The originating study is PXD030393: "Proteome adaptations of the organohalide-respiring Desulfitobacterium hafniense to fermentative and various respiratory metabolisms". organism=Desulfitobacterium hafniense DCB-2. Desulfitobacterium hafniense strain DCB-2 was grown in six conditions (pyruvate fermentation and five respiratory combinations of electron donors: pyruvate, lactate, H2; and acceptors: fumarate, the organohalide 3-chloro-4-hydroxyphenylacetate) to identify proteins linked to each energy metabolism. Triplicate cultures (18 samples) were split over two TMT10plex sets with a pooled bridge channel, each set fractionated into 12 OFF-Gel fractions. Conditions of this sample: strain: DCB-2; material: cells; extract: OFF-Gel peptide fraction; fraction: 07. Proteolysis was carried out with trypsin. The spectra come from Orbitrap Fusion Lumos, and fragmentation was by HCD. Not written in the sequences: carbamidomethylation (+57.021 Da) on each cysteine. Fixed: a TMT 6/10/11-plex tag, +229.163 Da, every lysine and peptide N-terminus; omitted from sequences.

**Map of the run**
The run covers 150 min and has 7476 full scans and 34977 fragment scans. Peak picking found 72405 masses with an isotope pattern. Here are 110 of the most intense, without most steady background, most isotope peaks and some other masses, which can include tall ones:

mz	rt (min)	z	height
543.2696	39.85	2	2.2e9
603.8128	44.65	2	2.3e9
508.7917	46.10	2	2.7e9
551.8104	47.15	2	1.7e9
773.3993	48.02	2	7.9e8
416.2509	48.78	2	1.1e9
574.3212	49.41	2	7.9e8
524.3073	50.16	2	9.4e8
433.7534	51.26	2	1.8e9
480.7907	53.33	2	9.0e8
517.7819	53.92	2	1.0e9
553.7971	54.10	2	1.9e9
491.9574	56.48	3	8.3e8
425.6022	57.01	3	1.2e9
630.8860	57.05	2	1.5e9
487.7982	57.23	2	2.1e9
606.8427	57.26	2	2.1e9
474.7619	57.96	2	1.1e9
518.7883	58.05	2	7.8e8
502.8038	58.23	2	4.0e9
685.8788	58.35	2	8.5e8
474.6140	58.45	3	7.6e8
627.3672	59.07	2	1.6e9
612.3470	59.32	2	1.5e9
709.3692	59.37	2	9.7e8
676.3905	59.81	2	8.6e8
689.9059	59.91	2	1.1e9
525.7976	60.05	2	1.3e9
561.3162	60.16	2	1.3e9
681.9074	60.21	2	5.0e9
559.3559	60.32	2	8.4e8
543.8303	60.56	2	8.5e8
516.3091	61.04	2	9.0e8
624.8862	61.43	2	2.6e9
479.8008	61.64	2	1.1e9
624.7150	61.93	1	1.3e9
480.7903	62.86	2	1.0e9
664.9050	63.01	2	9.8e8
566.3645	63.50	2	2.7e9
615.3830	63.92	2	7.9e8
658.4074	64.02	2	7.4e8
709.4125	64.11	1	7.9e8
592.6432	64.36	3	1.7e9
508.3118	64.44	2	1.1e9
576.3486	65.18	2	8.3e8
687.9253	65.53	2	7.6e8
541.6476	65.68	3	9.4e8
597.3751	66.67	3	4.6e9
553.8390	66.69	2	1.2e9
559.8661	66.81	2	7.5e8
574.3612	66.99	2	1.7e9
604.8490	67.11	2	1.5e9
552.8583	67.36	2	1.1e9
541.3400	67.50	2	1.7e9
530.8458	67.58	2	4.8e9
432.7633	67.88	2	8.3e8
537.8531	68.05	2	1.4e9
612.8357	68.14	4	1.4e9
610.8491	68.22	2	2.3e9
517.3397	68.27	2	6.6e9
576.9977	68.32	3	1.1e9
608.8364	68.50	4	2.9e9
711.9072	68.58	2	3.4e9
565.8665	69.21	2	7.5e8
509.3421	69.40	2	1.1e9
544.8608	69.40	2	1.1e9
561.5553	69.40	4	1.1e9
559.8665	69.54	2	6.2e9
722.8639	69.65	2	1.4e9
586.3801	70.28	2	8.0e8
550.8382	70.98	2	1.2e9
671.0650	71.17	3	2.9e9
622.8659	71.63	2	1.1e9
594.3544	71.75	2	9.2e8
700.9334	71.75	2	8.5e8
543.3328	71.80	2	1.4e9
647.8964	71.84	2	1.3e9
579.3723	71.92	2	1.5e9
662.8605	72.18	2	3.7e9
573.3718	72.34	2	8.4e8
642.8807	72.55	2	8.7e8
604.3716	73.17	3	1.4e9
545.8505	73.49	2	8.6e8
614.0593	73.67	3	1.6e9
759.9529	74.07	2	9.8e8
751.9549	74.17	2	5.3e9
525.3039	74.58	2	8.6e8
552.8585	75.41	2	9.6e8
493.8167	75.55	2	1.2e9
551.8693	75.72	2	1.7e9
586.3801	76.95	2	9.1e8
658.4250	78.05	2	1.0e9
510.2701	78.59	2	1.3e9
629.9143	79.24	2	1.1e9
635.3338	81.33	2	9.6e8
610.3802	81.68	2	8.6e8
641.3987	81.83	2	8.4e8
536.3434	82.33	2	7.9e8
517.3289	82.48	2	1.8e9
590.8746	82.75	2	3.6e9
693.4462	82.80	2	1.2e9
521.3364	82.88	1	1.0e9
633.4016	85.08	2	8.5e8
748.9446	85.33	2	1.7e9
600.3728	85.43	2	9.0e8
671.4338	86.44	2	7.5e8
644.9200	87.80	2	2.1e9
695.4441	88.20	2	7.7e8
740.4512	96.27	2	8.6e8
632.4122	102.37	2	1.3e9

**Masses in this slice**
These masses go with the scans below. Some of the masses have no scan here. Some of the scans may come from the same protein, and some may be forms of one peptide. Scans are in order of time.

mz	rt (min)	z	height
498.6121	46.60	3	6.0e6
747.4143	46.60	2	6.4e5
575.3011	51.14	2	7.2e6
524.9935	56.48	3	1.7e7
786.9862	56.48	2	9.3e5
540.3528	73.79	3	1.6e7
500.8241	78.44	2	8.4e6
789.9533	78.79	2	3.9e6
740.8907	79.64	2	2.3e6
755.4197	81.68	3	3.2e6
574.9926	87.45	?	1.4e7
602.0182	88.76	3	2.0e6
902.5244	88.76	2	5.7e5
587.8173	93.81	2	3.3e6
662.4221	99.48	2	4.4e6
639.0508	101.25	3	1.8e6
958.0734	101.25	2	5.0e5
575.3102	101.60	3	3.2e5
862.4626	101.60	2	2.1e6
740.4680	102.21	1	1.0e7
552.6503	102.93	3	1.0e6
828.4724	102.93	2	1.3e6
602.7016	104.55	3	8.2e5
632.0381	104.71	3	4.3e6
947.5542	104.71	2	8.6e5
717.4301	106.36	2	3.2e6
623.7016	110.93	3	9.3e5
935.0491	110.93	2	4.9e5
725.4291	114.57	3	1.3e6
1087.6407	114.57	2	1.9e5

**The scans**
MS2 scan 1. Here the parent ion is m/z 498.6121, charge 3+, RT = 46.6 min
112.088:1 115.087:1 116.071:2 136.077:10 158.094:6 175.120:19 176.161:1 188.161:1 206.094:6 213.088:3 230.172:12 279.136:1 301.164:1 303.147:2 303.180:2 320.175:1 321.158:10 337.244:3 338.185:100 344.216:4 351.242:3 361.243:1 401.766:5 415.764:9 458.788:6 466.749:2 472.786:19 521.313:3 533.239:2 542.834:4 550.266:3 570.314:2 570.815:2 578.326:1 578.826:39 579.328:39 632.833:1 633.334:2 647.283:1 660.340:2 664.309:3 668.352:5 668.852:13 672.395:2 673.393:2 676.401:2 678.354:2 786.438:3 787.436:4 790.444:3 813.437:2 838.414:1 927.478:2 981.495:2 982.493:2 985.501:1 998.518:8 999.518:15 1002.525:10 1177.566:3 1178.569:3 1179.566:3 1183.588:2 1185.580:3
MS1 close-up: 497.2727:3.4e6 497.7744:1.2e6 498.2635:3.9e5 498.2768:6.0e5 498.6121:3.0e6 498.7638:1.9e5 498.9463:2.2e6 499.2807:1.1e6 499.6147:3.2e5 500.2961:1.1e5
Explained peaks:
175.120 y1
338.185 y2
550.266 y4
664.309 y5
344.216 b1
351.242 b2^2
415.764 b3^2
472.786 b4^2
521.313 b5^2
578.826 b6^2
158.094 y1-17
320.175 y2-18
321.158 y2-17
533.239 y4-17
647.283 y5-17
570.314 b6-17^2
213.088 int PD
112.088 immonium R-17
136.077 immonium Y
230.172 intact tag
570.815 b6-17^2 isotope
579.328 b6^2 isotope
Peptide call: NKENPDYR
Assignment confidence: 0.99
Protein: Aspartyl/glutamyl-tRNA(Asn/Gln) amidotransferase subunit B (gatB, B8FXM2)

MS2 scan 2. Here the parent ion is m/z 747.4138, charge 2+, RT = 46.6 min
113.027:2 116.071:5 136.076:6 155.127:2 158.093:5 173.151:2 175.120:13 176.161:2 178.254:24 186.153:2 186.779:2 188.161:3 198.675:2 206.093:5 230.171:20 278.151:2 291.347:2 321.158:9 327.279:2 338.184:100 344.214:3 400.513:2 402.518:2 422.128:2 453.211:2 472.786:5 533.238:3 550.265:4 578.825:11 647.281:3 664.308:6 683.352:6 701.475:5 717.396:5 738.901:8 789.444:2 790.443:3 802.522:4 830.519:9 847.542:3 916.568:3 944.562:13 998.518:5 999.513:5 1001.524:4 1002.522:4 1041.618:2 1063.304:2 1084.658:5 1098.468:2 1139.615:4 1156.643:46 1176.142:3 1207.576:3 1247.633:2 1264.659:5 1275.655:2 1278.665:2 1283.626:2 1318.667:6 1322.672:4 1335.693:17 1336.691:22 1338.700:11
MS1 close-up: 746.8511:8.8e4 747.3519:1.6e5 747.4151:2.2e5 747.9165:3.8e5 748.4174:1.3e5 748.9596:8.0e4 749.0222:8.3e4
The same neutral mass as scan 1, at another charge and at about the same time. Recurring here: scan 1's b1, b4^2, b6^2, y1, y2, y4 and y5.
Explained peaks:
175.120 y1
338.184 y2
453.211 y3
550.265 y4
664.308 y5
344.214 b1
701.475 b2
830.519 b3
944.562 b4
472.786 b4^2
1041.618 b5
1156.643 b6
578.825 b6^2
158.093 y1-17
321.158 y2-17
533.238 y4-17
647.281 y5-17
1139.615 b6-17
802.522 a3
916.568 a4
738.901 prec-17^2
136.076 immonium Y
230.171 intact tag
Peptide call: NKENPDYR
Assignment confidence: 0.99
Protein: Aspartyl/glutamyl-tRNA(Asn/Gln) amidotransferase subunit B (gatB, B8FXM2)

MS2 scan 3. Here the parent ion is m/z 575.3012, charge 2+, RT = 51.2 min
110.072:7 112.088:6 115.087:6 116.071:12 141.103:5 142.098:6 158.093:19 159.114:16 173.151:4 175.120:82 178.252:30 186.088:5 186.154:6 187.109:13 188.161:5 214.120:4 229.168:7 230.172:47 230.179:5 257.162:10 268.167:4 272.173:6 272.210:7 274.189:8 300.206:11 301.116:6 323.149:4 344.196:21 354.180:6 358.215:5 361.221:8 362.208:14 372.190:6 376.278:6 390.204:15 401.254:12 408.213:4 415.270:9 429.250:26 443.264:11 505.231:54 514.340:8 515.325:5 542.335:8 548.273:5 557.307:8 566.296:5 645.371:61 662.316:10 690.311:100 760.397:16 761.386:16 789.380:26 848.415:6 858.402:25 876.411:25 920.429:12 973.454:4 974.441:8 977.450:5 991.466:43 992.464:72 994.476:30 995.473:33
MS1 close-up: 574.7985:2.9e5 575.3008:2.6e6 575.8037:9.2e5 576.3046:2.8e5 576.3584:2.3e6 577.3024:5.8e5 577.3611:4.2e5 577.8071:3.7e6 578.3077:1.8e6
Explained peaks:
175.120 y1
274.189 y2
361.221 y3
645.371 y6
760.397 y7
390.204 b1
505.231 b2
690.311 b4
789.380 b5
876.411 b6
158.093 y1-17
257.162 y2-17
344.196 y3-17
443.264 y4-17
557.307 y5-17
372.190 y7-17^2
858.402 b6-18
362.208 a1
548.273 a3
662.316 a4
761.386 a5
848.415 a6
566.296 prec-18^2
159.114 int VS-28
186.088 int AN
187.109 int VS
214.120 int NV
301.116 int DAN
112.088 immonium R-17
230.172 intact tag
Peptide call: CDANVSVR
Assignment confidence: 0.99
Protein: Aspartyl/glutamyl-tRNA(Asn/Gln) amidotransferase subunit B (gatB, B8FXM2)

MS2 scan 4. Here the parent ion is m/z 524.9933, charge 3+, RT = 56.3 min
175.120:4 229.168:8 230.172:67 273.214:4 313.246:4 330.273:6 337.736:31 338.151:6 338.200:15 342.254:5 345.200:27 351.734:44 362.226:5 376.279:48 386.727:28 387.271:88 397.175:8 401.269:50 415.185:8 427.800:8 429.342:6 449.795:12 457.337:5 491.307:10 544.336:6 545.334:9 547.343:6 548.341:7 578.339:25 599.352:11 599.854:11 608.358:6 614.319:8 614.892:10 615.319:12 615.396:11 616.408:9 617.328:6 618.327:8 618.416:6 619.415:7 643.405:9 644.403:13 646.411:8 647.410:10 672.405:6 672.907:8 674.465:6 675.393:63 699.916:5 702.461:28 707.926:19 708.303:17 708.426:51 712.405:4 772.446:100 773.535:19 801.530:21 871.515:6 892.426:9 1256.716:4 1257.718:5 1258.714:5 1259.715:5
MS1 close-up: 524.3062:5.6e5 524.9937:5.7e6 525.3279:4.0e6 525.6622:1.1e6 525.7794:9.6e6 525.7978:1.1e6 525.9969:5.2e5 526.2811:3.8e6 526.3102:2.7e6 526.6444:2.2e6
Explained peaks:
376.279 y1
491.307 y2
578.339 y3
675.393 y4
338.200 y4^2
772.446 y5
386.727 y5^2
871.515 y6
614.892 y7^2
345.200 b1
702.461 b2
351.734 b2^2
801.530 b3
401.269 b3^2
449.795 b4^2
599.352 b7^2
674.465 a2
773.535 a3
397.175 int PPSD
429.342 int KV-28
457.337 int KV
230.172 intact tag
599.854 b7^2 isotope
615.396 y7^2 isotope
Peptide call: DKVPPSDK
Assignment confidence: 0.99
Protein: Ni/Fe-hydrogenase, b-type cytochrome subunit (Dhaf_2741, B8FWF5)

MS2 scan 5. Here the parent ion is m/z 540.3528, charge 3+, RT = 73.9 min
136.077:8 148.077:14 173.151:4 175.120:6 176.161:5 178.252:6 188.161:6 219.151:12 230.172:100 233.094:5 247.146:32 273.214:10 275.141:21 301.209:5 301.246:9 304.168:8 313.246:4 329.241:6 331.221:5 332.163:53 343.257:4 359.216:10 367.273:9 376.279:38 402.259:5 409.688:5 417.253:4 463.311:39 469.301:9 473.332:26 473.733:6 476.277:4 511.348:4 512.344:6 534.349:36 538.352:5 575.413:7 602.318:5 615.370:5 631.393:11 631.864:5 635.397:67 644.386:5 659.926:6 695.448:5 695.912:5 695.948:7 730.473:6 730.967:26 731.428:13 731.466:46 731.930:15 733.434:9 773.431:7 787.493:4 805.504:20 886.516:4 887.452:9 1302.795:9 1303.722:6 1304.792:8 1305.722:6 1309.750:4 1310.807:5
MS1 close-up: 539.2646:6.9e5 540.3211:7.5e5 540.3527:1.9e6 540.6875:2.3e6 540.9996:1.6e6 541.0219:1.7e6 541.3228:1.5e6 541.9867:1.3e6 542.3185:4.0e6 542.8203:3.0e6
Explained peaks:
376.279 y1
367.273 y2^2
659.926 y7^2
301.209 b1
402.259 b2
644.386 b4
773.431 b5
886.516 b6
273.214 a1
534.349 prec-18^3
230.172 intact tag
Peptide call: ATLEEIKK
Assignment confidence: 0.90
Protein: Chaperone DnaJ domain protein (Dhaf_2533, B8FUE6)

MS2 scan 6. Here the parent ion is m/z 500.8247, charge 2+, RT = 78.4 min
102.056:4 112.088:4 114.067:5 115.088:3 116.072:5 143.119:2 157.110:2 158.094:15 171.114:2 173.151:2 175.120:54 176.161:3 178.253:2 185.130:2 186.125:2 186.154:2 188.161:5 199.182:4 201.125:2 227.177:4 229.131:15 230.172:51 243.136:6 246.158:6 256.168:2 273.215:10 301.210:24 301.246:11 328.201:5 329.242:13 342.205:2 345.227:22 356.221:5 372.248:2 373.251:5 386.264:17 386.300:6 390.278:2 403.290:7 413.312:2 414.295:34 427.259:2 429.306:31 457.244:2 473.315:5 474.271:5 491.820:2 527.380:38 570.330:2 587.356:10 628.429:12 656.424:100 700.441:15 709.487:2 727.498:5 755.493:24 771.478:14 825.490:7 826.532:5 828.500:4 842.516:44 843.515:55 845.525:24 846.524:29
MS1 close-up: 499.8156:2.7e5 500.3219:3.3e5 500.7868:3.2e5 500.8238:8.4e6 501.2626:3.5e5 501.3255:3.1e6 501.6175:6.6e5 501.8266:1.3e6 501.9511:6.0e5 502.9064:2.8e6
Explained peaks:
175.120 y1
246.158 y2
345.227 y3
474.271 y4
587.356 y5
700.441 y6
301.210 b1
414.295 b2
527.380 b3
656.424 b4
755.493 b5
826.532 b6
157.110 y1-18
158.094 y1-17
229.131 y2-17
328.201 y3-17
457.244 y4-17
570.330 y5-17
273.215 a1
386.300 a2
628.429 a4
727.498 a5
491.820 prec-18^2
143.119 int VA-28
171.114 int VA
199.182 int LL-28
227.177 int LL
243.136 int LE
342.205 int LEV
356.221 int LLE
102.056 immonium E
112.088 immonium R-17
230.172 intact tag
Peptide call: ALLEVAR
Assignment confidence: 0.99
Protein: Threonylcarbamoyladenosine tRNA methylthiotransferase MtaB (Dhaf_4295, B8FUN0)

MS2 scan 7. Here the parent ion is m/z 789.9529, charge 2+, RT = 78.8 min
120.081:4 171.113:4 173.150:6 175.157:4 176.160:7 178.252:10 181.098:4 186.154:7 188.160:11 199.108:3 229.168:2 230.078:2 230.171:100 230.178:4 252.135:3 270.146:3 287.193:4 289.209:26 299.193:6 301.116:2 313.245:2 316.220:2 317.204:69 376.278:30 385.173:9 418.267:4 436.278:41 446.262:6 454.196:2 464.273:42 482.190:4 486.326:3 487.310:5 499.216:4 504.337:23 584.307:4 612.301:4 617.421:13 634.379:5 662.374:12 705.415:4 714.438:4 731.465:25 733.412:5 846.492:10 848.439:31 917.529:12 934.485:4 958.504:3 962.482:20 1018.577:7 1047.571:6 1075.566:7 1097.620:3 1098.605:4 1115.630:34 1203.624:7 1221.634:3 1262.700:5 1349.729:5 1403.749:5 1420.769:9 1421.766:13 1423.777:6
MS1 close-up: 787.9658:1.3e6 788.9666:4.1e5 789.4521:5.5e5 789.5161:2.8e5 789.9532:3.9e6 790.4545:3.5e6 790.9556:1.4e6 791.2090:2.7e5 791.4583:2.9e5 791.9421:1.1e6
Explained peaks:
376.278 y1
504.337 y2
617.421 y3
731.465 y4
846.492 y5
917.529 y6
1018.577 y7
1115.630 y8
1262.700 y9
317.204 b1
464.273 b2
662.374 b4
733.412 b5
848.439 b6
962.482 b7
1075.566 b8
1203.624 b9
486.326 y2-18
487.310 y2-17
714.438 y4-17
1097.620 y8-18
1098.605 y8-17
446.262 b2-18
289.209 a1
436.278 a2
634.379 a4
705.415 a5
934.485 a7
1047.571 a8
171.113 int PT-28
181.098 int PT-18
199.108 int PT
230.078 int DN
252.135 int PTA-18
270.146 int PTA
301.116 int ADN
385.173 int PTAD
499.216 int PTADN
612.301 int PTADNL
120.081 immonium F
230.171 intact tag
Peptide call: SFPTADNLQK
Assignment confidence: 0.99
Protein: Helix-turn-helix domain protein (Dhaf_4801, B8FZ44)

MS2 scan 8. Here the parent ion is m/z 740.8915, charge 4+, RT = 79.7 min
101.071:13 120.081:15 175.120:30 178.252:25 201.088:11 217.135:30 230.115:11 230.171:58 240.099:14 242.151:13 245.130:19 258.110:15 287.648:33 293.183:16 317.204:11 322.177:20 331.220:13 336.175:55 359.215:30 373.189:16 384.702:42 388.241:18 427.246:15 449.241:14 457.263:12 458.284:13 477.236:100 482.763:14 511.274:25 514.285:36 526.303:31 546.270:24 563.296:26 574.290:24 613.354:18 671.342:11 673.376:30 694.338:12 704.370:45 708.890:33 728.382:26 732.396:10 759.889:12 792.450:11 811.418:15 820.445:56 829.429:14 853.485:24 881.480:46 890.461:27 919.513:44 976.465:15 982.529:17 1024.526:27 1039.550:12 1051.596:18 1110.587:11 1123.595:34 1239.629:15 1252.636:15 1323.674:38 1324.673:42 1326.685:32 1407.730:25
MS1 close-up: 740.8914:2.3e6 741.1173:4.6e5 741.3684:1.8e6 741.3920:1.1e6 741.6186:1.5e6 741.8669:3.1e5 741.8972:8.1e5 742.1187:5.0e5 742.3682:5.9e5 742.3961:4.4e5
Explained peaks: none made
Peptide call: none found
A peptide near this m/z would explain some peaks: EVSQFVPYQR, charge 2, m/z 741.41; its peaks: y1 175.120, b2 458.284, y4 563.296, b4 673.376, b5 820.445, b6 919.513, y8 1024.526, y9 1123.595

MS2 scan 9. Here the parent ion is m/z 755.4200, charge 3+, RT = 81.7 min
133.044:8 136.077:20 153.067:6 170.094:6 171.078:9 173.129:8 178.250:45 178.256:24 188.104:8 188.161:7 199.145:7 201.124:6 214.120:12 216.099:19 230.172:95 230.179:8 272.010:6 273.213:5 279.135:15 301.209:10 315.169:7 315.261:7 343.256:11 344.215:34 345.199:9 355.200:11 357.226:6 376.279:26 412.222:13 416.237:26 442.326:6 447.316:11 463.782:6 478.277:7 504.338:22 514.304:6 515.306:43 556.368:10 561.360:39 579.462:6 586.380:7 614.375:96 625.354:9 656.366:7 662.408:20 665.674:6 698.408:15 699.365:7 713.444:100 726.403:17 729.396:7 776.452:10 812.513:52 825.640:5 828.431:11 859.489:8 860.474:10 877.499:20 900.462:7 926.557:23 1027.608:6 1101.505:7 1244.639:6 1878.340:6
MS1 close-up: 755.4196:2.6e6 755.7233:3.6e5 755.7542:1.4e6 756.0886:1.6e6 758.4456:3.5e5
Explained peaks:
376.279 y1
447.316 y2
504.338 y3
561.360 y4
662.408 y5
776.452 y6
877.499 y7
301.209 b1
416.237 b2
515.306 b3
614.375 b4
713.444 b5
812.513 b6
926.557 b7
1027.608 b8
859.489 y7-18
860.474 y7-17
273.213 a1
586.380 a4
173.129 int TV-28
188.104 int NT-28
199.145 int VV
201.124 int TV
214.120 int VN
216.099 int NT
315.169 int VNT
133.044 immonium C(cam)
230.172 intact tag
Peptide call: ADVVVVNTCTVTNTGGAK
Assignment confidence: 0.99
Protein: Threonylcarbamoyladenosine tRNA methylthiotransferase MtaB (Dhaf_4295, B8FUN0)

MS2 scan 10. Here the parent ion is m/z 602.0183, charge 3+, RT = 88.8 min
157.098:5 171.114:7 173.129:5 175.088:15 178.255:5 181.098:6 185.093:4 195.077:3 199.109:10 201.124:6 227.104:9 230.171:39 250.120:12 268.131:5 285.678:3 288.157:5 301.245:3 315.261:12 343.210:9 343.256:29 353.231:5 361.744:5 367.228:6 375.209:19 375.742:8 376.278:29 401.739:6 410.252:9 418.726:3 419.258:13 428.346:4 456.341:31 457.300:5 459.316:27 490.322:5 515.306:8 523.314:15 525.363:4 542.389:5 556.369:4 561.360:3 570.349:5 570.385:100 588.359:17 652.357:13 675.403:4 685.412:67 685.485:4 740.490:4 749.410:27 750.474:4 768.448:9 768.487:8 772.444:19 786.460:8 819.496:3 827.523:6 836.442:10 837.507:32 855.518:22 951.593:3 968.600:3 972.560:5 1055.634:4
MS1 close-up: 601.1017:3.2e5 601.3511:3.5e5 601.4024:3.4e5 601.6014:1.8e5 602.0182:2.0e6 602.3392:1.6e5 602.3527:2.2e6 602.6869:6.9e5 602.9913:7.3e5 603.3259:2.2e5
Explained peaks:
376.278 y1
523.314 y2
652.357 y3
749.410 y4
375.209 y4^2
836.442 y5
418.726 y5^2
343.256 b1
456.341 b2
570.385 b3
768.487 b5
855.518 b6
968.600 b7
1055.634 b8
459.316 y2-64
588.359 y3-64
685.412 y4-64
343.210 y4-64^2
772.444 y5-64
972.560 y7-64
750.474 b5-18
837.507 b6-18
315.261 a1
428.346 a2
542.389 a3
740.490 a5
827.523 a6
157.098 int SP-28
171.114 int PT-28
173.129 int SI-28
181.098 int PT-18
185.093 int SP
199.109 int PT
201.124 int SI
227.104 int PE
288.157 int SIS
230.171 intact tag
Peptide call: IINPTSISPEM(ox)K
Assignment confidence: 0.99
Protein: Chaperone DnaJ domain protein (Dhaf_2533, B8FUE6)

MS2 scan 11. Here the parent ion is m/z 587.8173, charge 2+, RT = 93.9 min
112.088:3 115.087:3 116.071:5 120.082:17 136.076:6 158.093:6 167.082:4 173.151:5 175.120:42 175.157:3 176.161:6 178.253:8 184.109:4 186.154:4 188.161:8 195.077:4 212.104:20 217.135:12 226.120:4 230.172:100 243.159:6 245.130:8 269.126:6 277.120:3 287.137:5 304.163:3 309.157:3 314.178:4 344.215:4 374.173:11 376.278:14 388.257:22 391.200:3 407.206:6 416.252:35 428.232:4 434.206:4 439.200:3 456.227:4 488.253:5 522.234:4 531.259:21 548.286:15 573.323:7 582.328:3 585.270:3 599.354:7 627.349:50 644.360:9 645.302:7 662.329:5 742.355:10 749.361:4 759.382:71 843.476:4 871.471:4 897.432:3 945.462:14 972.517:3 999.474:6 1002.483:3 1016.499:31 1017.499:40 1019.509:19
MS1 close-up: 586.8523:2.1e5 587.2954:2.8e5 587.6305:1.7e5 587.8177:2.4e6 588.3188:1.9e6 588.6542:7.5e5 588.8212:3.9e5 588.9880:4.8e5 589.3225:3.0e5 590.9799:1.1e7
Explained peaks:
175.120 y1
304.163 y2
548.286 y4
662.329 y5
759.382 y6
416.252 b1
627.349 b3
871.471 b5
158.093 y1-17
287.137 y2-17
434.206 y3-17
531.259 y4-17
645.302 y5-17
742.355 y6-17
388.257 a1
599.354 a3
843.476 a5
184.109 int PN-28
212.104 int PN
217.135 int PF-28
245.130 int PF
277.120 int FE
309.157 int PNP
374.173 int PFE
456.227 int PNPF
585.270 int PNPFE
112.088 immonium R-17
120.082 immonium F
230.172 intact tag
Peptide call: WPNPFER
Assignment confidence: 0.99
Protein: 1-deoxy-D-xylulose 5-phosphate reductoisomerase (dxr, B8FR31)

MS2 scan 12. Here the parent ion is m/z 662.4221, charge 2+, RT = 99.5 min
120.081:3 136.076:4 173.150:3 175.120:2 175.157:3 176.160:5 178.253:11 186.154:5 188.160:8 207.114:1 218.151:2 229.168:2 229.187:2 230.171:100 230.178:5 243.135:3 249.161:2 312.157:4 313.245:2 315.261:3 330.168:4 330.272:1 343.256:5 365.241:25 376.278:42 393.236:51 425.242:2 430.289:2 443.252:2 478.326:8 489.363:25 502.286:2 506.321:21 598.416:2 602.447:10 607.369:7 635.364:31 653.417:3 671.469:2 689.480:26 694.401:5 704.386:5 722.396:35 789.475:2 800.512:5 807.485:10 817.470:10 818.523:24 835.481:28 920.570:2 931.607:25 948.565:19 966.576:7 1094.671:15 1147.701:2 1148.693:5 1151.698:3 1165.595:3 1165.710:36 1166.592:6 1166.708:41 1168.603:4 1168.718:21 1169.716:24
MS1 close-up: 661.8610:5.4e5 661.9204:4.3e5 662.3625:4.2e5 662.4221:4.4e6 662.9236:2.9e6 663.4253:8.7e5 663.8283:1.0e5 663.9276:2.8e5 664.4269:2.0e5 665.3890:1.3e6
Explained peaks:
376.278 y1
489.363 y2
602.447 y3
689.480 y4
818.523 y5
931.607 y6
393.236 b1
506.321 b2
635.364 b3
722.396 b4
835.481 b5
948.565 b6
671.469 y4-18
800.512 y5-18
704.386 b4-18
817.470 b5-18
365.241 a1
478.326 a2
607.369 a3
694.401 a4
807.485 a5
920.570 a6
653.417 prec-18^2
243.135 int IE
312.157 int IES-18
330.168 int IES
443.252 int IESL
136.076 immonium Y
230.171 intact tag
Peptide call: YIESLLK
Assignment confidence: 0.99
Protein: Helix-turn-helix domain protein (Dhaf_4801, B8FZ44)

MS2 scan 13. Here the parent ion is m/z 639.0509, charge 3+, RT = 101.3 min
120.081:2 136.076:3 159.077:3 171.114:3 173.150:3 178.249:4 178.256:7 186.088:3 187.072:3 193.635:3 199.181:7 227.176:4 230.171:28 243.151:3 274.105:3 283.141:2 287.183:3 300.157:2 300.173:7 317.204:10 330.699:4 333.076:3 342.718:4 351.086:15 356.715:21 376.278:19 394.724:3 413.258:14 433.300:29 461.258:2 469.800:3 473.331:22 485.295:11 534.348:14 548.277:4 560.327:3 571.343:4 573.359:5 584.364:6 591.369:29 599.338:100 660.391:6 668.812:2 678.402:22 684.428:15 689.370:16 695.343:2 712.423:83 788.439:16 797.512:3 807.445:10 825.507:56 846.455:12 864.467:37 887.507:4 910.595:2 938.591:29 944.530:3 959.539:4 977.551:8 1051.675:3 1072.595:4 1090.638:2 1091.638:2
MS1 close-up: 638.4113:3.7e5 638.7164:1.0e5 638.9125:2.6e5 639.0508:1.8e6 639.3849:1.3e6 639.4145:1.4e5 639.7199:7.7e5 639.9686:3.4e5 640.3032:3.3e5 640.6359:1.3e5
Explained peaks:
376.278 y1
433.300 y2
534.348 y3
591.369 y4
678.402 y5
807.445 y6
864.467 y7
977.551 y8
1090.638 y9
317.204 b1
485.295 b3
599.338 b4
712.423 b5
825.507 b6
938.591 b7
1051.675 b8
573.359 y4-18
287.183 y4-18^2
660.391 y5-18
330.699 y5-18^2
846.455 y7-18
959.539 y8-18
571.343 a4
684.428 a5
797.512 a6
910.595 a7
159.077 int GT
171.114 int IG
186.088 int AN
187.072 int GE
199.181 int IL-28
227.176 int IL
274.105 int GES
283.141 int PAN
300.157 int IGE
230.171 intact tag
1091.638 y9 isotope
Peptide call: SPANILLIGESGTGK
Assignment confidence: 0.99
Protein: PAS modulated sigma54 specific transcriptional regulator, Fis family (Dhaf_1867, B8FQL8)

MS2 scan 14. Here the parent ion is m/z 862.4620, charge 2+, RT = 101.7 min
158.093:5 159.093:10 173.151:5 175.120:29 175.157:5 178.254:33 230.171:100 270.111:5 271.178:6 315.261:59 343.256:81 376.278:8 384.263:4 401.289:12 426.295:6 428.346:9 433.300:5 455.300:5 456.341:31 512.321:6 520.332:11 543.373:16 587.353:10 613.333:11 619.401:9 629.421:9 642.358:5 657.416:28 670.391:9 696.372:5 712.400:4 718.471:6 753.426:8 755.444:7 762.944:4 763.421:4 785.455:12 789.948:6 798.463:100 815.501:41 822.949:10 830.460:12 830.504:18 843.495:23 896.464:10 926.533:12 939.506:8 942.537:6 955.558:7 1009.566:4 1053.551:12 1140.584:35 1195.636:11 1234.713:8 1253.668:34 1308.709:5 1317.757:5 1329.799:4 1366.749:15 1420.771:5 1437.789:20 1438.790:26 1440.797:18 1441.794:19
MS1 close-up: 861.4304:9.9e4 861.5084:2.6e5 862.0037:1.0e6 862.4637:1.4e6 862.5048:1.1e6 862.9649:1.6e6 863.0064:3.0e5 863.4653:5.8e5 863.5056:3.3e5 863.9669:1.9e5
Explained peaks:
175.120 y1
401.289 y3
587.353 y5
343.256 b1
456.341 b2
543.373 b3
657.416 b4
843.495 b5
158.093 y1-17
271.178 y2-17
384.263 y3-17
512.321 y4-18
670.391 y6-64
926.533 b6-64
315.261 a1
428.346 a2
629.421 a4
815.501 a5
830.460 prec-64^2
159.093 immonium W
230.171 intact tag
Peptide call: LISNWM(ox)M(ox)GELLR
Assignment confidence: 0.99
Protein: Aspartyl/glutamyl-tRNA(Asn/Gln) amidotransferase subunit B (gatB, B8FXM2)

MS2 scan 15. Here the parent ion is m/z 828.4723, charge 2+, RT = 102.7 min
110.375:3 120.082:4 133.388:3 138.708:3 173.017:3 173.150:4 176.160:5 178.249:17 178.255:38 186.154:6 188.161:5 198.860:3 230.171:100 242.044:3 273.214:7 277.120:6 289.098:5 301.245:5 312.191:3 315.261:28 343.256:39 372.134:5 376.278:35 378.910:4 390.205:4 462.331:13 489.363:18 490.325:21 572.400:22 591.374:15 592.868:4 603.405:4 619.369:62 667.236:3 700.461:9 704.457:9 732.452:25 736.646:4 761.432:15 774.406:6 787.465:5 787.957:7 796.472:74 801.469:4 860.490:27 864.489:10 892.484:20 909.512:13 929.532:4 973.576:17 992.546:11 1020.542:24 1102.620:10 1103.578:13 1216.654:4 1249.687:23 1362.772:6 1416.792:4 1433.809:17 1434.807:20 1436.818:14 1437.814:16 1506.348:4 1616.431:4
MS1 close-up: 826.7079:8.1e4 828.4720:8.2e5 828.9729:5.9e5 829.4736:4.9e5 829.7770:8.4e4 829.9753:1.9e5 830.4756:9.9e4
Explained peaks:
376.278 y1
489.363 y2
343.256 b1
490.325 b2
619.369 b3
732.452 b4
892.484 b5
1020.542 b6
572.400 y3-64
700.461 y4-64
860.490 y5-64
973.576 y6-64
1102.620 y7-64
1249.687 y8-64
1103.578 b7-64
315.261 a1
462.331 a2
591.374 a3
704.457 a4
864.489 a5
992.546 a6
796.472 prec-64^2
390.205 int FEI
120.082 immonium F
230.171 intact tag
Peptide call: LFEICQM(ox)LK
Assignment confidence: 0.99
Protein: Cobalamin B12-binding domain protein (Dhaf_2929, B8FYM9)

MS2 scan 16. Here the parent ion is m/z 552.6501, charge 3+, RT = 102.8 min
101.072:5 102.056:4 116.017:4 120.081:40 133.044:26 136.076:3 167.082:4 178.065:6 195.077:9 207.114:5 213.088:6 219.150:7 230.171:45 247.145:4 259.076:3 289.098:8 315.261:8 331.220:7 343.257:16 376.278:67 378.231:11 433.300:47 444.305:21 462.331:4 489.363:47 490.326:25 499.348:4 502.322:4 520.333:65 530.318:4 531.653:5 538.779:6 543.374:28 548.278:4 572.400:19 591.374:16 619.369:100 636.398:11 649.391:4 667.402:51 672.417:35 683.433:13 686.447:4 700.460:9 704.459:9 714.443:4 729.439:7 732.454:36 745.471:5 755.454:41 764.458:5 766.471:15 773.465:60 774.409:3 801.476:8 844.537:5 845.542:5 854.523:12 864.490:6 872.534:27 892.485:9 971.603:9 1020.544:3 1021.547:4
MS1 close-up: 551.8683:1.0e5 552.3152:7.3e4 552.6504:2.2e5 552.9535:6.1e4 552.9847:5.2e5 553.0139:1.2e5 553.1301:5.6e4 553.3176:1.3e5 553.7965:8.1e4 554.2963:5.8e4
The same neutral mass as scan 15, at another charge and at about the same time. Shared peaks include scan 15's b1, b2, b3, b4, b5, b6, y1 and y2.
Explained peaks:
376.278 y1
489.363 y2
636.398 y3
764.458 y4
343.257 b1
490.326 b2
619.369 b3
732.454 b4
892.485 b5
1020.544 b6
572.400 y3-64
700.460 y4-64
714.443 b4-18
315.261 a1
462.331 a2
591.374 a3
704.459 a4
864.490 a5
101.072 immonium Q
102.056 immonium E
120.081 immonium F
133.044 immonium C(cam)
230.171 intact tag
Peptide call: LFEICQM(ox)LK
Assignment confidence: 0.99
Protein: Cobalamin B12-binding domain protein (Dhaf_2929, B8FYM9)

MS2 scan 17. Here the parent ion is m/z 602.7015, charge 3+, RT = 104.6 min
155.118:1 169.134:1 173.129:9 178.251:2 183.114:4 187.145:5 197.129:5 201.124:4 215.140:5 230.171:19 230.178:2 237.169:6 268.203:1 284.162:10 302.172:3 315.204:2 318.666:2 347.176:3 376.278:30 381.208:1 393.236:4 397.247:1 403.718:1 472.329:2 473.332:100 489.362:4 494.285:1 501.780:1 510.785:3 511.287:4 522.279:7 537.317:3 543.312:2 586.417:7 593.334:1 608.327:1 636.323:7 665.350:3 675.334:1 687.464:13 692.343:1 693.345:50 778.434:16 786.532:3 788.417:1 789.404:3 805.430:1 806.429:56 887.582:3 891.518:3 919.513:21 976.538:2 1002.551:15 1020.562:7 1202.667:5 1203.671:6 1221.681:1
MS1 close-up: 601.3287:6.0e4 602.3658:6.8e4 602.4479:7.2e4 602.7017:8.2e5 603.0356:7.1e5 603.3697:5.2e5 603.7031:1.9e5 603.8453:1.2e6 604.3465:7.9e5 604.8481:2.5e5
Explained peaks:
376.278 y1
473.332 y2
237.169 y2^2
586.417 y3
687.464 y4
786.532 y5
887.582 y6
393.236 b1
522.279 b2
636.323 b3
693.345 b4
806.429 b5
919.513 b6
1020.562 b7
675.334 b4-18
788.417 b5-18
789.404 b5-17
1002.551 b7-18
1202.667 b9-18
494.285 a2
608.327 a3
665.350 a4
778.434 a5
891.518 a6
173.129 int TV-28
183.114 int TV-18
187.145 int LT-28
197.129 int LT-18
201.124 int TV
215.140 int LT
284.162 int TVT-18
302.172 int TVT
230.171 intact tag
1203.671 b9-18 isotope
Peptide call: YENGLLTVTLPK
Assignment confidence: 0.99
Protein: Heat shock protein Hsp20 (Dhaf_1695, B8FPS7)

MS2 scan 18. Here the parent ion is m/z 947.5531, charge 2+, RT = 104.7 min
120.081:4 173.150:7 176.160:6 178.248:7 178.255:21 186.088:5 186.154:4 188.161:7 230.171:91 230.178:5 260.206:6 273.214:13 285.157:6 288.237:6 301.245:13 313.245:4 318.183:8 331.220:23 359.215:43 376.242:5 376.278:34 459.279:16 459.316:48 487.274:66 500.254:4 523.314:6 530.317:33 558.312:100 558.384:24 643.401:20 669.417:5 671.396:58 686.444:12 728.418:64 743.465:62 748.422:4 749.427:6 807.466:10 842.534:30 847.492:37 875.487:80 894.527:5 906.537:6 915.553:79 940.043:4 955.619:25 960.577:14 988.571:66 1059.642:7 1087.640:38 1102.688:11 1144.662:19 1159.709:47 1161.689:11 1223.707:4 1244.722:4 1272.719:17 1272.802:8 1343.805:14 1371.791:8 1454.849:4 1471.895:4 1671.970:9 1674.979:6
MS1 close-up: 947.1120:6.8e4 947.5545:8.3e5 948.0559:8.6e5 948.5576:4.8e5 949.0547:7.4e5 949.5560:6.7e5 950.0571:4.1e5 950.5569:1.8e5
Explained peaks:
376.278 y1
523.314 y2
807.466 y5
906.537 y6
1223.707 y9
359.215 b1
487.274 b2
558.312 b3
671.396 b4
728.418 b5
875.487 b6
988.571 b7
1087.640 b8
1144.662 b9
1272.719 b10
1371.791 b11
459.316 y2-64
558.384 y3-64
686.444 y4-64
743.465 y5-64
842.534 y6-64
955.619 y7-64
1102.688 y8-64
1159.709 y9-64
1272.802 y10-64
1471.895 y12-64
331.220 a1
459.279 a2
530.317 a3
643.401 a4
847.492 a6
960.577 a7
1059.642 a8
1244.722 a10
1343.805 a11
915.553 prec-64^2
186.088 int GQ
285.157 int VGQ
318.183 int IGF
120.081 immonium F
230.171 intact tag
Peptide call: EQAIGFLVGQVM(ox)K
Assignment confidence: 0.99
Protein: Aspartyl/glutamyl-tRNA(Asn/Gln) amidotransferase subunit B (gatB, B8FXM2)

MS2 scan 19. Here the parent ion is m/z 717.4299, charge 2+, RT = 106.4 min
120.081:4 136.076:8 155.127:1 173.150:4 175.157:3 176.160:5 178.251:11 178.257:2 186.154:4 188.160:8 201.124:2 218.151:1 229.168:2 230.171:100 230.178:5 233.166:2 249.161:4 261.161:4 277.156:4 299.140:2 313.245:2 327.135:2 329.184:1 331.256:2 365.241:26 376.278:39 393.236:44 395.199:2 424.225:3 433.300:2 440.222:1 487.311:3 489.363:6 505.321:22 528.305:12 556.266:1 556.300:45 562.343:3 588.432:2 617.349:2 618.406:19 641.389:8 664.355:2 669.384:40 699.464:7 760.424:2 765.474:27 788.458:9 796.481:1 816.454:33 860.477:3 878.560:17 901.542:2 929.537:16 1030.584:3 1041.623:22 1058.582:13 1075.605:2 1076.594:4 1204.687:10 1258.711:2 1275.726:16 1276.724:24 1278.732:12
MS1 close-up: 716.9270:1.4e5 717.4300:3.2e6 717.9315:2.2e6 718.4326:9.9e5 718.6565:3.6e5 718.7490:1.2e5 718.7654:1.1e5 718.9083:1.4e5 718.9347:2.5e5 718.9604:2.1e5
Explained peaks:
376.278 y1
505.321 y2
618.406 y3
765.474 y4
878.560 y5
1041.623 y6
393.236 b1
556.300 b2
669.384 b3
816.454 b4
929.537 b5
1058.582 b6
487.311 y2-18
365.241 a1
528.305 a2
641.389 a3
788.458 a4
901.542 a5
1030.584 a6
233.166 int LF-28
249.161 int YL-28
261.161 int LF
277.156 int YL
424.225 int YLF
120.081 immonium F
136.076 immonium Y
230.171 intact tag
Peptide call: YYLFLQ(deam)K
Assignment confidence: 0.99
Protein: Ni/Fe-hydrogenase, b-type cytochrome subunit (Dhaf_2741, B8FWF5)

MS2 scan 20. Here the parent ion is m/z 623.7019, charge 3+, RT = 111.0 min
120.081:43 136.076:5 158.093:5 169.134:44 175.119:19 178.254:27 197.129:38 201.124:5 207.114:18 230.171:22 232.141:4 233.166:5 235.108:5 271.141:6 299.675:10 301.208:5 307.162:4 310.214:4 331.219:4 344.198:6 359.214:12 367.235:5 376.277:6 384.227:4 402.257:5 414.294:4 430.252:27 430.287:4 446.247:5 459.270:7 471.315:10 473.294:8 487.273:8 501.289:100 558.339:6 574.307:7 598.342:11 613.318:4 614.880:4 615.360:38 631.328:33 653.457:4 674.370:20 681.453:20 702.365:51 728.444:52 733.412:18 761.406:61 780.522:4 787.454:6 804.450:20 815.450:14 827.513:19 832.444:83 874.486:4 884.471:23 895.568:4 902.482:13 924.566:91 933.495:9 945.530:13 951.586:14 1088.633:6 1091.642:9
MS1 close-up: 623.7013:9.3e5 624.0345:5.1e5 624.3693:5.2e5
Explained peaks:
175.119 y1
232.141 y2
459.270 y4
558.339 y5
615.360 y6
728.444 y7
827.513 y8
924.566 y9
359.214 b1
430.252 b2
501.289 b3
598.342 b4
761.406 b5
832.444 b6
945.530 b7
158.093 y1-17
331.219 a1
402.257 a2
473.294 a3
733.412 a5
804.450 a6
169.134 int PV-28
197.129 int PV
207.114 int YA-28
235.108 int YA
271.141 int GVN
310.214 int IPV
367.235 int PVLG
384.227 int LGVN
136.076 immonium Y
230.171 intact tag
Peptide call: EAAPYAIPVLGVNLGR
Assignment confidence: 0.99
Protein: NAD kinase (nadK, B8FQ43)

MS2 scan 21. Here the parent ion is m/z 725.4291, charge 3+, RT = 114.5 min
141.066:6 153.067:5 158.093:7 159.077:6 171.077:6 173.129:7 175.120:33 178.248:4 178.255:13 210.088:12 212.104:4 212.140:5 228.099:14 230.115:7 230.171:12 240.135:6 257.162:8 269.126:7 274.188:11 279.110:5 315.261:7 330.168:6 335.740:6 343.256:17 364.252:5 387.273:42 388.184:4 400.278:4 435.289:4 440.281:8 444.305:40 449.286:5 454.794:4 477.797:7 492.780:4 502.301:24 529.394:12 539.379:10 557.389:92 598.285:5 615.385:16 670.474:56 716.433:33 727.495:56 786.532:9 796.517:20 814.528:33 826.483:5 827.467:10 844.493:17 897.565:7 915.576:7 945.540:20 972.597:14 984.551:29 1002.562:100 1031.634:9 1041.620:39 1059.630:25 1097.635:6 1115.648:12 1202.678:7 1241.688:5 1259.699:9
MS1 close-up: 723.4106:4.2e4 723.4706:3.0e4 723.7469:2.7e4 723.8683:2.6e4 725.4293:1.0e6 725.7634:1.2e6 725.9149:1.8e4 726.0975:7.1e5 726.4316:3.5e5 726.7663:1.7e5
Explained peaks:
175.120 y1
274.188 y2
387.273 y3
502.301 y4
615.385 y5
716.433 y6
844.493 y7
945.540 y8
1002.562 y9
1115.648 y10
1202.678 y11
1259.699 y12
343.256 b1
444.305 b2
557.389 b3
670.474 b4
727.495 b5
814.528 b6
915.576 b7
972.597 b8
1059.630 b9
158.093 y1-17
257.162 y2-17
826.483 y7-18
827.467 y7-17
984.551 y9-18
492.780 y9-18^2
1097.635 y10-18
1241.688 y12-18
539.379 b3-18
796.517 b6-18
897.565 b7-18
1041.620 b9-18
315.261 a1
529.394 a3
786.532 a6
1031.634 a9
141.066 int TG-18
159.077 int TG
212.104 int TQ-18
230.115 int TQ
330.168 int TLD
388.184 int GTQT
230.171 intact tag
Peptide call: LTILGSTGSIGTQTLDIVR
Assignment confidence: 0.99
Protein: 1-deoxy-D-xylulose 5-phosphate reductoisomerase (dxr, B8FR31)

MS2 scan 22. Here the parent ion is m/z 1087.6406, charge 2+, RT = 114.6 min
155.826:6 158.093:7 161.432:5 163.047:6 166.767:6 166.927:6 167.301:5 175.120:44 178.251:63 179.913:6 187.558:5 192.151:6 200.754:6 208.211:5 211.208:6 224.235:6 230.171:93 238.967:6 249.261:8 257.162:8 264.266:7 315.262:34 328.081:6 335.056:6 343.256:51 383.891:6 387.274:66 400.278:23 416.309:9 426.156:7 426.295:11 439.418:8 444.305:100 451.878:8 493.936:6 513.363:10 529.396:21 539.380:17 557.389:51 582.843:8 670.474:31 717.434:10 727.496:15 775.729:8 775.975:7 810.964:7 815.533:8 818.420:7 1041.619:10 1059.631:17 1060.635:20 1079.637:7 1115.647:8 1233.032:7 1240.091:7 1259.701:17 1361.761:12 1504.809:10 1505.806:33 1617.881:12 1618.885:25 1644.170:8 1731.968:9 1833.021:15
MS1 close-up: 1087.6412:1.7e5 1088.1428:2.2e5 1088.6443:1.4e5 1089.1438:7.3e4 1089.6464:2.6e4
The same neutral mass as scan 21, at another charge and at about the same time. Recurring here: that scan's b3, b4, b5, b9, y1, y3, y10 and y12.
Explained peaks:
175.120 y1
387.274 y3
1115.647 y10
1259.701 y12
1504.809 y15
1617.881 y16
343.256 b1
444.305 b2
557.389 b3
670.474 b4
727.496 b5
1059.631 b9
158.093 y1-17
257.162 y2-17
426.295 b2-18
539.380 b3-18
1041.619 b9-18
315.262 a1
416.309 a2
529.396 a3
230.171 intact tag
1060.635 b9 isotope
Peptide call: LTILGSTGSIGTQTLDIVR
Assignment confidence: 0.99
Protein: 1-deoxy-D-xylulose 5-phosphate reductoisomerase (dxr, B8FR31)

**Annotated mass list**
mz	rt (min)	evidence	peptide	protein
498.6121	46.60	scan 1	NKENPDYR	gatB
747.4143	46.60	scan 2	NKENPDYR	gatB
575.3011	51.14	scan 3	CDANVSVR	gatB
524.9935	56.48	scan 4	DKVPPSDK	Ni/Fe-hydrogenase, b-type cytochrome subunit (B8FWF5)
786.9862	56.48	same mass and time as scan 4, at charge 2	DKVPPSDK	Ni/Fe-hydrogenase, b-type cytochrome subunit (B8FWF5)
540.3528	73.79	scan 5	ATLEEIKK	Chaperone DnaJ domain protein (B8FUE6)
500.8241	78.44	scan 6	ALLEVAR	Threonylcarbamoyladenosine tRNA methylthiotransferase MtaB (B8FUN0)
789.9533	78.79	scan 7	SFPTADNLQK	Helix-turn-helix domain protein (B8FZ44)
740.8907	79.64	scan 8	not assigned	-
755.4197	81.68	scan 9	ADVVVVNTCTVTNTGGAK	Threonylcarbamoyladenosine tRNA methylthiotransferase MtaB (B8FUN0)
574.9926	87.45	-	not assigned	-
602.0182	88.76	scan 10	IINPTSISPEM(ox)K	Chaperone DnaJ domain protein (B8FUE6)
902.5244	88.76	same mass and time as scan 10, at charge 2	IINPTSISPEM(ox)K	Chaperone DnaJ domain protein (B8FUE6)
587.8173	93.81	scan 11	WPNPFER	dxr
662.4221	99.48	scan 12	YIESLLK	Helix-turn-helix domain protein (B8FZ44)
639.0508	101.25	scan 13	SPANILLIGESGTGK	PAS modulated sigma54 specific transcriptional regulator, Fis family (B8FQL8)
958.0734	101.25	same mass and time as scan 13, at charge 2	SPANILLIGESGTGK	PAS modulated sigma54 specific transcriptional regulator, Fis family (B8FQL8)
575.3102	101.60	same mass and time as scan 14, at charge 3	LISNWM(ox)M(ox)GELLR	gatB
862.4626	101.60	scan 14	LISNWM(ox)M(ox)GELLR	gatB
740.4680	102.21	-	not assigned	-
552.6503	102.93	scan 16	LFEICQM(ox)LK	Cobalamin B12-binding domain protein (B8FYM9)
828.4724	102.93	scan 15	LFEICQM(ox)LK	Cobalamin B12-binding domain protein (B8FYM9)
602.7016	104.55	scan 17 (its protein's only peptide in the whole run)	YENGLLTVTLPK	Heat shock protein Hsp20 (B8FPS7) (rests on one peptide)
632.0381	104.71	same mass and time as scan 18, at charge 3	EQAIGFLVGQVM(ox)K	gatB
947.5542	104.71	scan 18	EQAIGFLVGQVM(ox)K	gatB
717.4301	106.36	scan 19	YYLFLQ(deam)K	Ni/Fe-hydrogenase, b-type cytochrome subunit (B8FWF5)
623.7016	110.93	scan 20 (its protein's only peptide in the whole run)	EAAPYAIPVLGVNLGR	nadK (rests on one peptide)
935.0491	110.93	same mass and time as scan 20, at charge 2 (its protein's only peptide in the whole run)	EAAPYAIPVLGVNLGR	nadK (rests on one peptide)
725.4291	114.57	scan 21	LTILGSTGSIGTQTLDIVR	dxr
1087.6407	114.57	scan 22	LTILGSTGSIGTQTLDIVR	dxr

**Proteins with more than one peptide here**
- Scans 1, 2, 3, 14 and 18: 4 peptides of Aspartyl/glutamyl-tRNA(Asn/Gln) amidotransferase subunit B (gatB, B8FXM2). These scans cover residues 198-205, 267-274, 345-356 and 447-459 of its 481 residues.
- Scans 4 and 19: 2 peptides of Ni/Fe-hydrogenase, b-type cytochrome subunit (Dhaf_2741, B8FWF5). These scans cover residues 93-99 and 194-201 of its 207 residues.
- Scans 5 and 10: 2 peptides of Chaperone DnaJ domain protein (Dhaf_2533, B8FUE6). These scans cover residues 16-23 and 285-296 of its 307 residues.
- Scans 6 and 9: 2 peptides of Threonylcarbamoyladenosine tRNA methylthiotransferase MtaB (Dhaf_4295, B8FUN0). These scans cover residues 47-64 and 366-372 of its 439 residues.
- Scans 7 and 12: 2 peptides of Helix-turn-helix domain protein (Dhaf_4801, B8FZ44). These scans cover residues 36-45 and 112-118 of its 261 residues.
- Scans 11, 21 and 22: 2 peptides of 1-deoxy-D-xylulose 5-phosphate reductoisomerase (dxr, B8FR31). These scans cover residues 4-22 and 277-283 of its 381 residues.